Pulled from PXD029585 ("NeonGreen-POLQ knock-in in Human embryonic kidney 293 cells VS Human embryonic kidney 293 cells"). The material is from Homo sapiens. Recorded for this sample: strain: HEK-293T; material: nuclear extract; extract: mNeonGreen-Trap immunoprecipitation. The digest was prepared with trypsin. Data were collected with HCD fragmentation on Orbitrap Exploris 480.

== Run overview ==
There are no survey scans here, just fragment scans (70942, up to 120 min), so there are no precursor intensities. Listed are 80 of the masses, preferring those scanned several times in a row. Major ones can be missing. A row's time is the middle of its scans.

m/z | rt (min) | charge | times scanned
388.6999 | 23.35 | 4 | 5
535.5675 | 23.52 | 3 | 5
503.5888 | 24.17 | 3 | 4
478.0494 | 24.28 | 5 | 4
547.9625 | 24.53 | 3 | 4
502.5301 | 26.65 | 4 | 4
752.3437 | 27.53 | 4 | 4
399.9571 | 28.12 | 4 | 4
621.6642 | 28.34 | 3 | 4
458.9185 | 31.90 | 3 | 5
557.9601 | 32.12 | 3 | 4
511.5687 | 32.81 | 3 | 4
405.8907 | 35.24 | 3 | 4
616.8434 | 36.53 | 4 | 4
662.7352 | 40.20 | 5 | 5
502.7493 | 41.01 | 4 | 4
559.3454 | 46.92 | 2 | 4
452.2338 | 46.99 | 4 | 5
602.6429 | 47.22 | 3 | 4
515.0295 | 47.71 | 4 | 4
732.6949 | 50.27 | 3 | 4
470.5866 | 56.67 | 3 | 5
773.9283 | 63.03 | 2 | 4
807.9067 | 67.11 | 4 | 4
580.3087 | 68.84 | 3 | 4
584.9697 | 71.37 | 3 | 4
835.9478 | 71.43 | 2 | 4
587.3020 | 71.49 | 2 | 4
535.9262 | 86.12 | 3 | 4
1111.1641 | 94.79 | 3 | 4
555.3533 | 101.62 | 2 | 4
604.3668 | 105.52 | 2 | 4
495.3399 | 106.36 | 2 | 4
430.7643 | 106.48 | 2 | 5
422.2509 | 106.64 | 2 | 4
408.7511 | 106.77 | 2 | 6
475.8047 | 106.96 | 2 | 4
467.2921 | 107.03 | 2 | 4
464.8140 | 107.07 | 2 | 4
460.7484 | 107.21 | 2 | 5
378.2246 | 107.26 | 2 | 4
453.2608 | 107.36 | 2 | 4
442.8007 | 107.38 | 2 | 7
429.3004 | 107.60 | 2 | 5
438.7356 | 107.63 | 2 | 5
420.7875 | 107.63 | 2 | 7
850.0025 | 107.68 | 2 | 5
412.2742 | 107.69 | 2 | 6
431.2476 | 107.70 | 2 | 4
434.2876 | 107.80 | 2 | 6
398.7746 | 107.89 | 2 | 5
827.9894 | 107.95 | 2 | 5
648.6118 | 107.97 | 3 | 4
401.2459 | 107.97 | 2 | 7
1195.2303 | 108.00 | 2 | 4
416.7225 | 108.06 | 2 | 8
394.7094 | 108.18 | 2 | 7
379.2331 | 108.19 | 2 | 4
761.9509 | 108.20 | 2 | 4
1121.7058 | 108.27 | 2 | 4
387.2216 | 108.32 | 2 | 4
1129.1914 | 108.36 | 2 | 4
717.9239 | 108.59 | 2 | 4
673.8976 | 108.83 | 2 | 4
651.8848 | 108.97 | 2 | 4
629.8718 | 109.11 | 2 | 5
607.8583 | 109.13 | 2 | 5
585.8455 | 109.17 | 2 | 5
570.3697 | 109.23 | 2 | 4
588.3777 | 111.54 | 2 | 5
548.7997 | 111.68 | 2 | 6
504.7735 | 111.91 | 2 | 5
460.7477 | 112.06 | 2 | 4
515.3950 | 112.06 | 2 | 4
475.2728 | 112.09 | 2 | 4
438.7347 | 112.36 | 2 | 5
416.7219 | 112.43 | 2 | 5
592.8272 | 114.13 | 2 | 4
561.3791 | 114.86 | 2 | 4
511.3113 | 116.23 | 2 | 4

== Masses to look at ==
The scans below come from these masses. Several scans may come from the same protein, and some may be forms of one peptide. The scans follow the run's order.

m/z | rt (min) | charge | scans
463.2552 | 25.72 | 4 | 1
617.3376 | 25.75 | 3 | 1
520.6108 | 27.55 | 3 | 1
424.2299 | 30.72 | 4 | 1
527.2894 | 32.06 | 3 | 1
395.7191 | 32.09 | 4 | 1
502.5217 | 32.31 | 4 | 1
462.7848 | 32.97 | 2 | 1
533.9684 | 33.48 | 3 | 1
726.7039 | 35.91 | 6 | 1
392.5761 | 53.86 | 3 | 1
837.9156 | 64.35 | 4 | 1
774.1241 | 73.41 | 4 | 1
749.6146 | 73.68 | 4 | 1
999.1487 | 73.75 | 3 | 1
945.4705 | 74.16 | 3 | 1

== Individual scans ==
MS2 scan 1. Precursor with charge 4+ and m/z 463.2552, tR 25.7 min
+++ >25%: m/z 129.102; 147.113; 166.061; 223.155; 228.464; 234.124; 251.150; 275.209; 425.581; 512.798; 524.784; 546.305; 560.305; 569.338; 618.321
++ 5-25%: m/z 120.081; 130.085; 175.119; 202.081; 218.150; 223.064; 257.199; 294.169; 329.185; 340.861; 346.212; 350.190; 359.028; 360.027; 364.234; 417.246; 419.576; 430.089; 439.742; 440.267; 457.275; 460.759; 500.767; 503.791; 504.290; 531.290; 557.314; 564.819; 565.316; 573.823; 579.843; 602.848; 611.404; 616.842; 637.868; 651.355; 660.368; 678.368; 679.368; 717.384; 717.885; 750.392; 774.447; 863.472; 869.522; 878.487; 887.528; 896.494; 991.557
Fragment assignments:
- 147.113: y1
- 218.150: y2
- 346.212: y3
- 417.246: y4
- 531.290: y5
- 618.321: y6
- 294.169: b2
- 460.759: b7 2+
- 524.784: b8 2+
- 350.190: b8 3+
- 560.305: b9 2+
- 616.842: b10 2+
- 660.368: b11 2+
- 717.384: b12 2+
- 129.102: y1-H2O
- 130.085: y1-NH3
- 329.185: y3-NH3
- 651.355: b11-H2O 2+
- 717.885: b12 2+ isotope
Shortlist: {"RHIEIRDQALSNAQAK": "very high"}
From: Angiomotin (AMOT, Q4VCS5)

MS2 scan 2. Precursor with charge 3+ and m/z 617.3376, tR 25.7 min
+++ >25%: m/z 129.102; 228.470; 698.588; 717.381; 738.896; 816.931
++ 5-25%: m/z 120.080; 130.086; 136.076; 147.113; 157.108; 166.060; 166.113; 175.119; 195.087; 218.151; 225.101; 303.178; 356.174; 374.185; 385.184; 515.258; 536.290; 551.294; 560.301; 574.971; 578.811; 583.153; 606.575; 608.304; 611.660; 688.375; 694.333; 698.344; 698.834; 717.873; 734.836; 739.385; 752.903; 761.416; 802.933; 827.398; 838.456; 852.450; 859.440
Same neutral mass as scan 1, at another charge and at about the same time. Shared peaks include scan 1's b9 2+, b12 2+, y1 and y2.
Fragment assignments:
- 147.113: y1
- 218.151: y2
- 536.290: b4
- 560.301: b9 2+
- 717.381: b12 2+
- 752.903: b13 2+
- 816.931: b14 2+
- 852.450: b15 2+
- 129.102: y1-H2O
- 130.086: y1-NH3
- 838.456: y15-H2O 2+
- 551.294: b9-H2O 2+
- 611.660: precursor-NH3 3+
- 385.184: internal-NAQA
Shortlist: {"RHIEIRDQALSNAQAK": "high"}
From: Angiomotin (AMOT, Q4VCS5)

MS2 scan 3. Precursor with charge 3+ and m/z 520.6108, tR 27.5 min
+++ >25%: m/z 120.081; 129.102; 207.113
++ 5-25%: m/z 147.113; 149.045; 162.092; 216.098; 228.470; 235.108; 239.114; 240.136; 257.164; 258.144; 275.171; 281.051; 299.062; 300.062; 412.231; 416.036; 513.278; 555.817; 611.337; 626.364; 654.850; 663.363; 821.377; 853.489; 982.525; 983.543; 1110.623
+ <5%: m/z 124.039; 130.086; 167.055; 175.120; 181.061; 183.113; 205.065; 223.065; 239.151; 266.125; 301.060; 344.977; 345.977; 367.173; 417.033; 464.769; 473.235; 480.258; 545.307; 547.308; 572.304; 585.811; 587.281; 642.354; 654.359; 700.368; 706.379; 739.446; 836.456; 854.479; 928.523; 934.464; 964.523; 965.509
Fragment assignments:
- 147.113: y1
- 275.171: y2
- 412.231: y3
- 513.278: y4
- 626.364: y5
- 739.446: y6
- 853.489: y7
- 982.525: y8
- 1110.623: y9
- 555.817: y9 2+
- 663.363: y11 2+
- 235.108: b2
- 821.377: b7
- 934.464: b8
- 129.102: y1-H2O
- 130.086: y1-NH3
- 258.144: y2-NH3
- 836.456: y7-NH3
- 964.523: y8-H2O
- 965.509: y8-NH3
- 547.308: y9-NH3 2+
- 611.337: y10-NH3 2+
- 654.359: y11-H2O 2+
- 654.850: y11-NH3 2+
- 207.113: a2
- 216.098: internal-SQ
- 239.114: internal-TH
- 266.125: internal-HQ
- 367.173: internal-THQ
- 473.235: internal-SQKE
- 480.258: internal-LTHQ
- 120.081: F immonium
Shortlist: {"SFSQKENLLTHQK": "very high"}
From: Zinc finger protein OZF (ZNF146, Q15072)

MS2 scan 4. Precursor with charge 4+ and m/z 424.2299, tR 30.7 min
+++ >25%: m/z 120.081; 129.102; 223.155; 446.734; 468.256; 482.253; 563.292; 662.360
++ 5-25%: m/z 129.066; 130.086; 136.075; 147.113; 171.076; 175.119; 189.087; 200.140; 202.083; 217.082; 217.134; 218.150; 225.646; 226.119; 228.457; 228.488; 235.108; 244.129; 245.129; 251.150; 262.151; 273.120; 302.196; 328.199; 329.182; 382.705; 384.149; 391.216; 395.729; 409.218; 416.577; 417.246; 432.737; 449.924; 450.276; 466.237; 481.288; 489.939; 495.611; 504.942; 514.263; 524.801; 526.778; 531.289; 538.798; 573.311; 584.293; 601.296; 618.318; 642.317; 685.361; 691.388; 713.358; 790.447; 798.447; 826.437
Against scan 2, the neutral mass is about 156.10 Da lighter. The peaks in common include that scan's y1 and y2. Moved by the same mass, divided by the ion's charge: scan 2's b9 2+ to 482.253 (b8 2+ here).
Fragment assignments:
- 147.113: y1
- 218.150: y2
- 417.246: y4
- 531.289: y5
- 618.318: y6
- 251.150: b2
- 217.134: b5 3+
- 382.705: b6 2+
- 446.734: b7 2+
- 482.253: b8 2+
- 538.798: b9 2+
- 129.102: y1-H2O
- 130.086: y1-NH3
- 200.140: y2-H2O
- 328.199: y3-H2O
- 329.182: y3-NH3
- 514.263: y5-NH3
- 601.296: y6-NH3
- 573.311: b10-H2O 2+
- 223.155: a2
- 273.120: internal-SNA
Shortlist: {"HIEIRDQALSNAQAK": "very high"}
From: Angiomotin (AMOT, Q4VCS5)

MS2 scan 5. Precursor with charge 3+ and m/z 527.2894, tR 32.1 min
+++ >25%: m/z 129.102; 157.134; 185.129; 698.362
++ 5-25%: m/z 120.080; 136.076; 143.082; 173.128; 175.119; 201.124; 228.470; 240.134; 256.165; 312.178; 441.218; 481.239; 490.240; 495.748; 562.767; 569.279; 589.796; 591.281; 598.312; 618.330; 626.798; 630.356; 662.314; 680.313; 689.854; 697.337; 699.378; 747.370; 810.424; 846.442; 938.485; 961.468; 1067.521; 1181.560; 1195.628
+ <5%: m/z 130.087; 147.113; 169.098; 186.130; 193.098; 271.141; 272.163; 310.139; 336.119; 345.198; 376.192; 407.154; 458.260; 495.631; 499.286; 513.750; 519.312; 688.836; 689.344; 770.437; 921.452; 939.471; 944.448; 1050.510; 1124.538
Fragment assignments:
- 175.119: y1
- 312.178: y2
- 441.218: y3
- 569.279: y4
- 697.337: y5
- 810.424: y6
- 938.485: y7
- 1067.521: y8
- 1195.628: y9
- 598.312: y9 2+
- 698.362: y11 2+
- 185.129: b2
- 272.163: b3
- 770.437: b7
- 680.313: y5-NH3
- 921.452: y7-NH3
- 1050.510: y8-NH3
- 589.796: y9-NH3 2+
- 689.854: y11-NH3 2+
- 157.134: a2
- 173.128: internal-LS-CO
- 201.124: internal-LS
- 458.260: internal-SIKE
- 499.286: internal-IKEQ
- 186.130: b2 isotope
Shortlist: {"ALSIKEQLQQEHR": "very high"}
From: Max dimerization protein 4 (MXD4, Q14582)
Probably mixed in: ALAAAGYDVEKNNSR/3 at m/z 526.93, with b3 256.165, y3 376.192, y4 490.240, y5 618.330, y6 747.370, y7 846.442, b10 961.468, y9 1124.538, y10 1181.560

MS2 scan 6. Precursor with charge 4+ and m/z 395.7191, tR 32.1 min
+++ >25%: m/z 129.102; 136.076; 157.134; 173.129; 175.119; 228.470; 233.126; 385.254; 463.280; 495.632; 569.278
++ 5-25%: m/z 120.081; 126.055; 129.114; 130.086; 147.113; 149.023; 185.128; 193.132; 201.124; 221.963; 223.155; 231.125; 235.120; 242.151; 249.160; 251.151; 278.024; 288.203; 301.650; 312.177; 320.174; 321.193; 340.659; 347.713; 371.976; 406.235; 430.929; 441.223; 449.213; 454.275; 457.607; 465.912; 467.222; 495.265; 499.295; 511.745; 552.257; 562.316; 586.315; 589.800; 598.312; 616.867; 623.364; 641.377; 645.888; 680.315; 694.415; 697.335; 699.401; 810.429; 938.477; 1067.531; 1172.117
The same neutral mass as scan 5, at another charge and at about the same time. Recurring here: that scan's y2, y3, y4, y5, y6, y7, y8 and y9 2+.
Fragment assignments:
- 175.119: y1
- 312.177: y2
- 441.223: y3
- 569.278: y4
- 697.335: y5
- 810.429: y6
- 938.477: y7
- 1067.531: y8
- 598.312: y9 2+
- 465.912: y11 3+
- 185.128: b2
- 552.257: y4-NH3
- 680.315: y5-NH3
- 340.659: y5-NH3 2+
- 589.800: y9-NH3 2+
- 157.134: a2
- 129.114: R immonium
Shortlist: {"ALSIKEQLQQEHR": "very high"}
From: Max dimerization protein 4 (MXD4, Q14582)

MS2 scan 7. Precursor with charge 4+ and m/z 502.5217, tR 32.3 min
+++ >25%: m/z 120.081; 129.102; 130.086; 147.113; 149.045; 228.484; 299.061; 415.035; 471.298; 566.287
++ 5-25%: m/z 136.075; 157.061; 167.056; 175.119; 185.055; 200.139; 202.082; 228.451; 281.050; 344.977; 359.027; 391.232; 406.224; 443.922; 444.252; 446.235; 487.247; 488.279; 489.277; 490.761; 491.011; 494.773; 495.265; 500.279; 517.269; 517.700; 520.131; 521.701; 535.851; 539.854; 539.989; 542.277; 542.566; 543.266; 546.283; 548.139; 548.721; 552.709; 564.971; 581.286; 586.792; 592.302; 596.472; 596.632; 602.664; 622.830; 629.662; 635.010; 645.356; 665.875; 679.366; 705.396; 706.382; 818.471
Fragment assignments:
- 147.113: y1
- 391.232: y3
- 705.396: y6
- 818.471: y7
- 488.279: y12 3+
- 564.971: y14 3+
- 602.664: y15 3+
- 202.082: b2
- 129.102: y1-H2O
- 130.086: y1-NH3
- 185.055: b2-NH3
- 586.792: b10-NH3 2+
- 120.081: F immonium
Shortlist: {"SNLTEHEKIHIGEKPFK": "high"}
From: Zinc finger protein OZF (ZNF146, Q15072)

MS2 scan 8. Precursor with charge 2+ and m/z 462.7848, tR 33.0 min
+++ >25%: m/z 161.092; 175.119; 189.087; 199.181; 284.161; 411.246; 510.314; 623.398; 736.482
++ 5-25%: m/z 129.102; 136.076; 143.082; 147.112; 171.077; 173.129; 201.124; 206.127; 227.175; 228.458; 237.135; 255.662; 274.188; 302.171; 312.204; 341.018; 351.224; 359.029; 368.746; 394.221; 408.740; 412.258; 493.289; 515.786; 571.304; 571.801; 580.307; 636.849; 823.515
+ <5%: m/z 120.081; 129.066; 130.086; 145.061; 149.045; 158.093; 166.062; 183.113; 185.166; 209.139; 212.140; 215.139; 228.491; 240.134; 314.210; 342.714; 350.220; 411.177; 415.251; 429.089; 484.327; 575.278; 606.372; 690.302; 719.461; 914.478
Fragment assignments:
- 175.119: y1
- 274.188: y2
- 411.246: y3
- 510.314: y4
- 255.662: y4 2+
- 623.398: y5
- 312.204: y5 2+
- 736.482: y6
- 368.746: y6 2+
- 823.515: y7
- 412.258: y7 2+
- 189.087: b2
- 302.171: b3
- 415.251: b4
- 158.093: y1-NH3
- 394.221: y3-NH3
- 493.289: y4-NH3
- 606.372: y5-NH3
- 719.461: y6-NH3
- 171.077: b2-H2O
- 284.161: b3-H2O
- 161.092: a2
- 173.129: internal-SL-CO
- 183.113: internal-SL-H2O
- 199.181: internal-LI-CO
- 201.124: internal-SL
- 209.139: internal-VH-CO
- 227.175: internal-LI
- 237.135: internal-VH
- 314.210: internal-SLI
- 350.220: internal-IVH
Shortlist: {"TSLIVHVR": "very high"}
From: Zinc finger protein OZF (ZNF146, Q15072) (or a close relative)

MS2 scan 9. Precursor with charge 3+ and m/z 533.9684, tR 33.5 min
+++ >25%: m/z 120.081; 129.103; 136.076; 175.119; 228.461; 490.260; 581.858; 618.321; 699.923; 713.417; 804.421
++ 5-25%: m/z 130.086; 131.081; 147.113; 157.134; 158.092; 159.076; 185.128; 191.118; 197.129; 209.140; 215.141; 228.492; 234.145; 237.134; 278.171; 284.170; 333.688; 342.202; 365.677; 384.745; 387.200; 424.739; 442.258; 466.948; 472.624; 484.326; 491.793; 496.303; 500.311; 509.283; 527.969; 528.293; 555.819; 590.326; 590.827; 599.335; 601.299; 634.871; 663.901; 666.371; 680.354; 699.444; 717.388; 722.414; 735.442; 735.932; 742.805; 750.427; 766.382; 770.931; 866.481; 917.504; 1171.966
Fragment assignments:
- 175.119: y1
- 490.260: y4
- 618.321: y5
- 717.388: y6
- 804.421: y7
- 917.504: y8
- 278.171: b4 2+
- 342.202: b5 2+
- 442.258: b7 2+
- 491.793: b8 2+
- 555.819: b9 2+
- 599.335: b10 2+
- 158.092: y1-NH3
- 601.299: y5-NH3
- 666.371: b5-NH3
- 333.688: b5-NH3 2+
- 866.481: b7-NH3
- 590.326: b10-H2O 2+
- 590.827: b10-NH3 2+
- 527.969: precursor-H2O 3+
- 528.293: precursor-NH3 3+
Shortlist: {"RRLEQLSVQSVER": "very high"}
From: Max dimerization protein 4 (MXD4, Q14582)

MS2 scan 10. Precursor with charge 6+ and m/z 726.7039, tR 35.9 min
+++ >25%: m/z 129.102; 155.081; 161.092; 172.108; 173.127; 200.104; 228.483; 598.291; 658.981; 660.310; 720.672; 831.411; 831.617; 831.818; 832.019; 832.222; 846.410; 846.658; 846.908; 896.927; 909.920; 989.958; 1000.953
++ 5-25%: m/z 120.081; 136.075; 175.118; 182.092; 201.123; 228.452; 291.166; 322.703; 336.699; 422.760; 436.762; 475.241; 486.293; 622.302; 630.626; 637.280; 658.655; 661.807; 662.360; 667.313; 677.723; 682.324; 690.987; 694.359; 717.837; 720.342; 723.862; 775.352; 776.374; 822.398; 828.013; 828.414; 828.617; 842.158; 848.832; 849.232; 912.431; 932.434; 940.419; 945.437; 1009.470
Fragment assignments:
- 175.118: y1
- 475.241: y3
- 775.352: y6
- 661.807: y11 2+
- 201.123: b2
- 436.762: b8 2+
- 486.293: b9 2+
- 173.127: a2
- 120.081: F immonium
- 136.075: Y immonium
Shortlist: {"LSPARHPLVPNQGDHSAHLPRPQQHFLPNQAHQGDHYR selected as M+2": "low"}
From: Angiomotin (AMOT, Q4VCS5), if the peptide is right

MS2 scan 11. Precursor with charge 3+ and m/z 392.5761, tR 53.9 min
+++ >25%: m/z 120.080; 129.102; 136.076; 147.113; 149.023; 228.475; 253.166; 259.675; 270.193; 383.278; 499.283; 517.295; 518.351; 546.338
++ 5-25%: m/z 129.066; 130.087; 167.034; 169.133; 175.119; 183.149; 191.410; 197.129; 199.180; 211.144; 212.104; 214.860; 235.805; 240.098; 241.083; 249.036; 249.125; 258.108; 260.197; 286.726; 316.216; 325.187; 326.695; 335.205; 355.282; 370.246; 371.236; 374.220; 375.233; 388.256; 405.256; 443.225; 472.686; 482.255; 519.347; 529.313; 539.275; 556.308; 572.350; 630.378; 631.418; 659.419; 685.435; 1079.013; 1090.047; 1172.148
Fragment assignments:
- 147.113: y1
- 260.197: y2
- 388.256: y3
- 517.295: y4
- 630.378: y5
- 270.193: b2
- 383.278: b3
- 546.338: b4
- 659.419: b5
- 129.102: y1-H2O
- 130.087: y1-NH3
- 370.246: y3-H2O
- 371.236: y3-NH3
- 499.283: y4-H2O
- 253.166: b2-NH3
- 529.313: b4-NH3
- 355.282: a3
- 240.098: internal-EQ-H2O
- 258.108: internal-EQ
- 136.076: Y immonium
Shortlist: {"LRLYLEQLK": "very high"}
From: Max dimerization protein 4 (MXD4, Q14582)

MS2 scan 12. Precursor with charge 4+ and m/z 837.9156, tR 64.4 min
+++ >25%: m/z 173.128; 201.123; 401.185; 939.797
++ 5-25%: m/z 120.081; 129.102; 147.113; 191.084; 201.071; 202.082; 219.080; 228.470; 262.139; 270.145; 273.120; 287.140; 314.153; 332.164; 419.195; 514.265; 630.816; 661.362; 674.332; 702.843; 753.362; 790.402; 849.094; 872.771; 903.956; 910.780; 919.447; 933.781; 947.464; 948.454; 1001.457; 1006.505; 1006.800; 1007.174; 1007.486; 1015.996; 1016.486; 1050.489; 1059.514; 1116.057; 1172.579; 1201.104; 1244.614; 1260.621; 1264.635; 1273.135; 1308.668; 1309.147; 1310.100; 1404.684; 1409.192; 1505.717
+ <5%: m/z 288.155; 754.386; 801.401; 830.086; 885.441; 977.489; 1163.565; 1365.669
Fragment assignments:
- 147.113: y1
- 262.139: y2
- 661.362: y5
- 790.402: y6
- 919.447: y7
- 1050.489: y8
- 1163.565: y9
- 1260.621: y10
- 630.816: y10 2+
- 674.332: y11 2+
- 1404.684: y12
- 702.843: y12 2+
- 1505.717: y13
- 753.362: y13 2+
- 903.956: y16 2+
- 947.464: y17 2+
- 1015.996: y18 2+
- 1059.514: y19 2+
- 1116.057: y20 2+
- 1172.579: y21 2+
- 1201.104: y22 2+
- 1244.614: y23 2+
- 830.086: y23 3+
- 1273.135: y24 2+
- 849.094: y24 3+
- 1308.668: y25 2+
- 872.771: y25 3+
- 1365.669: y26 2+
- 910.780: y26 3+
- 1409.192: y27 2+
- 939.797: y27 3+
- 977.489: y28 3+
- 1006.505: y29 3+
- 201.123: b2
- 332.164: b3
- 419.195: b4
- 948.454: b10
- 129.102: y1-H2O
- 801.401: y14-NH3 2+
- 1007.486: y18-NH3 2+
- 1264.635: y24-NH3 2+
- 314.153: b3-H2O
- 401.185: b4-H2O
- 514.265: b5-H2O
- 173.128: a2
- 191.084: internal-MS-CO
- 202.082: internal-SN
- 219.080: internal-MS
- 270.145: internal-SIS-H2O
- 273.120: internal-SNA
- 288.155: internal-SIS
Shortlist: {"SLMSISNAGSGLLSHSSTLTGSPIMEEKRDDK": "very high"}
From: Angiomotin (AMOT, Q4VCS5)

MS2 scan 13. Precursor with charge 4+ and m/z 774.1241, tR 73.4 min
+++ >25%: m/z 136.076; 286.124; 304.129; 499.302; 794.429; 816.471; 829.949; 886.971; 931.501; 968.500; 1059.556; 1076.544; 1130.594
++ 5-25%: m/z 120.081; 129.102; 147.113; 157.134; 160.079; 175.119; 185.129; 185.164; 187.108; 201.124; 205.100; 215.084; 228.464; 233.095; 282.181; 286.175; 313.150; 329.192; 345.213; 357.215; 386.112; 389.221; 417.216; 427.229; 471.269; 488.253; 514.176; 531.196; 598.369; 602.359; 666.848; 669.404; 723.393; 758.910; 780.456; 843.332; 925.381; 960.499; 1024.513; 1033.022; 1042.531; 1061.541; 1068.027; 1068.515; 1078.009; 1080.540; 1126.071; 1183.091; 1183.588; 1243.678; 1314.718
Fragment assignments:
- 175.119: y1
- 666.848: y10 2+
- 723.393: y11 2+
- 758.910: y12 2+
- 794.429: y13 2+
- 829.949: y14 2+
- 886.971: y15 2+
- 968.500: y16 2+
- 1033.022: y17 2+
- 1076.544: y18 2+
- 1126.071: y19 2+
- 1183.091: y20 2+
- 531.196: b5
- 843.332: b8
- 1024.513: y17-NH3 2+
- 1068.027: y18-NH3 2+
- 386.112: b4-NH3
- 514.176: b5-NH3
- 925.381: b9-NH3
- 313.150: internal-PTN
- 136.076: Y immonium
- 1183.588: y20 2+ isotope
Shortlist: {"QGNCQPTNVSEYNAAALMELLREKEER": "very high"}
From: Angiomotin (AMOT, Q4VCS5)
Probably mixed in: MTALAQDFAVGLGPR/2 at m/z 773.91, with b2 233.095, y3 329.192, b4 417.216, b5 488.253, y5 499.302, y6 598.369, y7 669.404, y8 816.471, y9 931.501, y10 1059.556, y11 1130.594, y12 1243.678, y13 1314.718

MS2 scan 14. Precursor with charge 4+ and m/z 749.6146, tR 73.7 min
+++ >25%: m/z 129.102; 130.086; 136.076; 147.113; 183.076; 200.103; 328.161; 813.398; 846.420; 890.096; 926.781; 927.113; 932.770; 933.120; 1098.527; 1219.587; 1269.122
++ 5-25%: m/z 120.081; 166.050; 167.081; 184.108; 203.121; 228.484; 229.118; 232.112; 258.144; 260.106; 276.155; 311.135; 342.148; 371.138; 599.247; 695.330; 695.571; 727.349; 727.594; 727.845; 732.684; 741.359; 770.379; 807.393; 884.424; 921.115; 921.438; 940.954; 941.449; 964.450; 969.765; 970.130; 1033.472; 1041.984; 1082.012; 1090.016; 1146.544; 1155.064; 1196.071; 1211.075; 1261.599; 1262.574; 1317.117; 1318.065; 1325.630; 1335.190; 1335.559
Fragment assignments:
- 147.113: y1
- 276.155: y2
- 599.247: y5
- 741.359: y12 2+
- 940.954: y15 2+
- 1041.984: y17 2+
- 1098.527: y18 2+
- 732.684: y18 3+
- 1155.064: y19 2+
- 770.379: y19 3+
- 1219.587: y20 2+
- 813.398: y20 3+
- 1269.122: y21 2+
- 846.420: y21 3+
- 890.096: y22 3+
- 200.103: b2
- 328.161: b3
- 129.102: y1-H2O
- 130.086: y1-NH3
- 258.144: y2-H2O
- 1033.472: y17-NH3 2+
- 1090.016: y18-NH3 2+
- 1146.544: y19-NH3 2+
- 1211.075: y20-NH3 2+
- 1325.630: y22-H2O 2+
- 183.076: b2-NH3
- 311.135: b3-NH3
- 229.118: internal-VE
- 232.112: internal-QM-CO
- 260.106: internal-QM
- 136.076: Y immonium
- 941.449: y15 2+ isotope
Shortlist: {"AQQMVEILSDENRNLRQELEGCYEK": "very high"}
From: Angiomotin (AMOT, Q4VCS5)

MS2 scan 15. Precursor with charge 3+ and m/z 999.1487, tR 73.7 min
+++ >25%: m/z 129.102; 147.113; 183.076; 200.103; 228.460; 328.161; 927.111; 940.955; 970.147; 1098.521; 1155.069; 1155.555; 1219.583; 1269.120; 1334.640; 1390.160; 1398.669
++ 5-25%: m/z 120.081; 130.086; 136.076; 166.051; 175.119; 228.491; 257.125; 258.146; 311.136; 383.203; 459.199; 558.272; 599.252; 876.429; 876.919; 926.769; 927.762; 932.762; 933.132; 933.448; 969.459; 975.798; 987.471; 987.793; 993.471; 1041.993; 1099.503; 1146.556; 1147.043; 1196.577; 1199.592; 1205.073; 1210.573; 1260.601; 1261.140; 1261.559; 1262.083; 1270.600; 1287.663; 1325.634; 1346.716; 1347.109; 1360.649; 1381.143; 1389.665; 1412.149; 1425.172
Same neutral mass as scan 14, at another charge and at about the same time. The peaks in common include scan 14's y1, y5, y15 2+, y17 2+, y18 2+, y19 2+, y20 2+ and y21 2+.
Fragment assignments:
- 147.113: y1
- 599.252: y5
- 876.429: y14 2+
- 940.955: y15 2+
- 1041.993: y17 2+
- 1098.521: y18 2+
- 1155.069: y19 2+
- 1219.583: y20 2+
- 1269.120: y21 2+
- 1334.640: y22 2+
- 1398.669: y23 2+
- 200.103: b2
- 328.161: b3
- 459.199: b4
- 558.272: b5
- 1360.649: b23 2+
- 1425.172: b24 2+
- 129.102: y1-H2O
- 130.086: y1-NH3
- 258.146: y2-H2O
- 1146.556: y19-NH3 2+
- 1210.573: y20-H2O 2+
- 1260.601: y21-NH3 2+
- 1325.634: y22-H2O 2+
- 1389.665: y23-H2O 2+
- 1390.160: y23-NH3 2+
- 183.076: b2-NH3
- 311.136: b3-NH3
- 1270.600: b22-NH3 2+
- 993.471: precursor-NH3 3+
- 257.125: internal-QQ
- 136.076: Y immonium
Shortlist: {"AQQMVEILSDENRNLRQELEGCYEK": "very high"}
From: Angiomotin (AMOT, Q4VCS5)

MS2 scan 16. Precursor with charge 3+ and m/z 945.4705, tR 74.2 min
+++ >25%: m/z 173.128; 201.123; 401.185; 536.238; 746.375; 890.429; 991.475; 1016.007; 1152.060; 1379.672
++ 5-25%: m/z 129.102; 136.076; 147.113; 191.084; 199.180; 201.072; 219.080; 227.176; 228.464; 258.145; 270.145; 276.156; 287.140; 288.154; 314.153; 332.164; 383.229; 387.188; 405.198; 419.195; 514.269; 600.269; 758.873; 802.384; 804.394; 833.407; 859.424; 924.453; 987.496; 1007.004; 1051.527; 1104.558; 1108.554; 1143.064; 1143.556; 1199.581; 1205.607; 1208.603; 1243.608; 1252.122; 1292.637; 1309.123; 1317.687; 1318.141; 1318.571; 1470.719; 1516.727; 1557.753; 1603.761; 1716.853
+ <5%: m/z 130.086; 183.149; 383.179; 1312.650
Relative to scan 12, this peptide measures about 514.24 Da lighter. Shared peaks include that scan's b2, b3, b4 and y1. Shifted by that mass: scan 12's y6 to 276.156 (y2 here), y7 to 405.198 (y3 here), y8 to 536.238 (y4 here), y10 to 746.375 (y6 here), y12 to 890.429 (y8 here).
Fragment assignments:
- 147.113: y1
- 276.156: y2
- 405.198: y3
- 536.238: y4
- 746.375: y6
- 833.407: y7
- 890.429: y8
- 991.475: y9
- 1104.558: y10
- 1205.607: y11
- 1292.637: y12
- 1379.672: y13
- 1516.727: y14
- 758.873: y14 2+
- 1603.761: y15
- 802.384: y15 2+
- 1716.853: y16
- 987.496: y19 2+
- 1016.007: y20 2+
- 1051.527: y21 2+
- 1108.554: y22 2+
- 1152.060: y23 2+
- 1208.603: y24 2+
- 1252.122: y25 2+
- 201.123: b2
- 332.164: b3
- 419.195: b4
- 804.394: b8
- 129.102: y1-H2O
- 130.086: y1-NH3
- 258.145: y2-H2O
- 387.188: y3-H2O
- 1007.004: y20-H2O 2+
- 1143.064: y23-H2O 2+
- 1143.556: y23-NH3 2+
- 1243.608: y25-NH3 2+
- 1309.123: y26-NH3 2+
- 314.153: b3-H2O
- 401.185: b4-H2O
- 514.269: b5-H2O
- 173.128: a2
- 191.084: internal-MS-CO
- 199.180: internal-LL-CO
- 219.080: internal-MS
- 227.176: internal-LL
- 270.145: internal-SIS-H2O
- 288.154: internal-SIS
- 600.269: internal-PIMEE
Shortlist: {"SLMSISNAGSGLLSHSSTLTGSPIMEEK": "very high"}
From: Angiomotin (AMOT, Q4VCS5)

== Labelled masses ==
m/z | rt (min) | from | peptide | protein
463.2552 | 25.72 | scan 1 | RHIEIRDQALSNAQAK | AMOT
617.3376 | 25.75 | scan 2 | RHIEIRDQALSNAQAK | AMOT
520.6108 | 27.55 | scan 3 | SFSQKENLLTHQK | ZNF146
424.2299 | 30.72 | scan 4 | HIEIRDQALSNAQAK | AMOT
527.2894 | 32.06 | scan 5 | ALSIKEQLQQEHR | MXD4
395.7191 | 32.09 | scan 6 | ALSIKEQLQQEHR | MXD4
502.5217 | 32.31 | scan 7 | SNLTEHEKIHIGEKPFK | ZNF146
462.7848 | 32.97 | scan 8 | TSLIVHVR | ZNF146 (or a close relative)
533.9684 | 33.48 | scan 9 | RRLEQLSVQSVER | MXD4
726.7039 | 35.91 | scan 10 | LSPARHPLVPNQGDHSAHLPRPQQHFLPNQAHQGDHYR selected as M+2 (uncertain) | AMOT, if the peptide is right
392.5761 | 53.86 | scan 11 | LRLYLEQLK | MXD4
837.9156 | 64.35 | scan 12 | SLMSISNAGSGLLSHSSTLTGSPIMEEKRDDK | AMOT
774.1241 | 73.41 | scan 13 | QGNCQPTNVSEYNAAALMELLREKEER | AMOT
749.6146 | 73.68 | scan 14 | AQQMVEILSDENRNLRQELEGCYEK | AMOT
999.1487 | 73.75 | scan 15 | AQQMVEILSDENRNLRQELEGCYEK | AMOT
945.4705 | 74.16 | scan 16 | SLMSISNAGSGLLSHSSTLTGSPIMEEK | AMOT

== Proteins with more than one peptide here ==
- Scans 1, 2, 4, 12, 13, 14, 15 and 16: 6 peptides of Angiomotin (AMOT, Q4VCS5). These scans cover residues 434-458, 570-585, 644-670 and 787-818 of its 1084 residues. Scan 10 may belong here too.
- Scans 3, 7 and 8: 3 peptides of Zinc finger protein OZF (ZNF146, Q15072). These scans cover residues 80-92, 141-157 and 197-204 of its 292 residues. 1 of the peptides could also come from a close relative.
- Scans 5, 6, 9 and 11: 3 peptides of Max dimerization protein 4 (MXD4, Q14582). These scans cover residues 69-77, 112-124 and 128-140 of its 209 residues.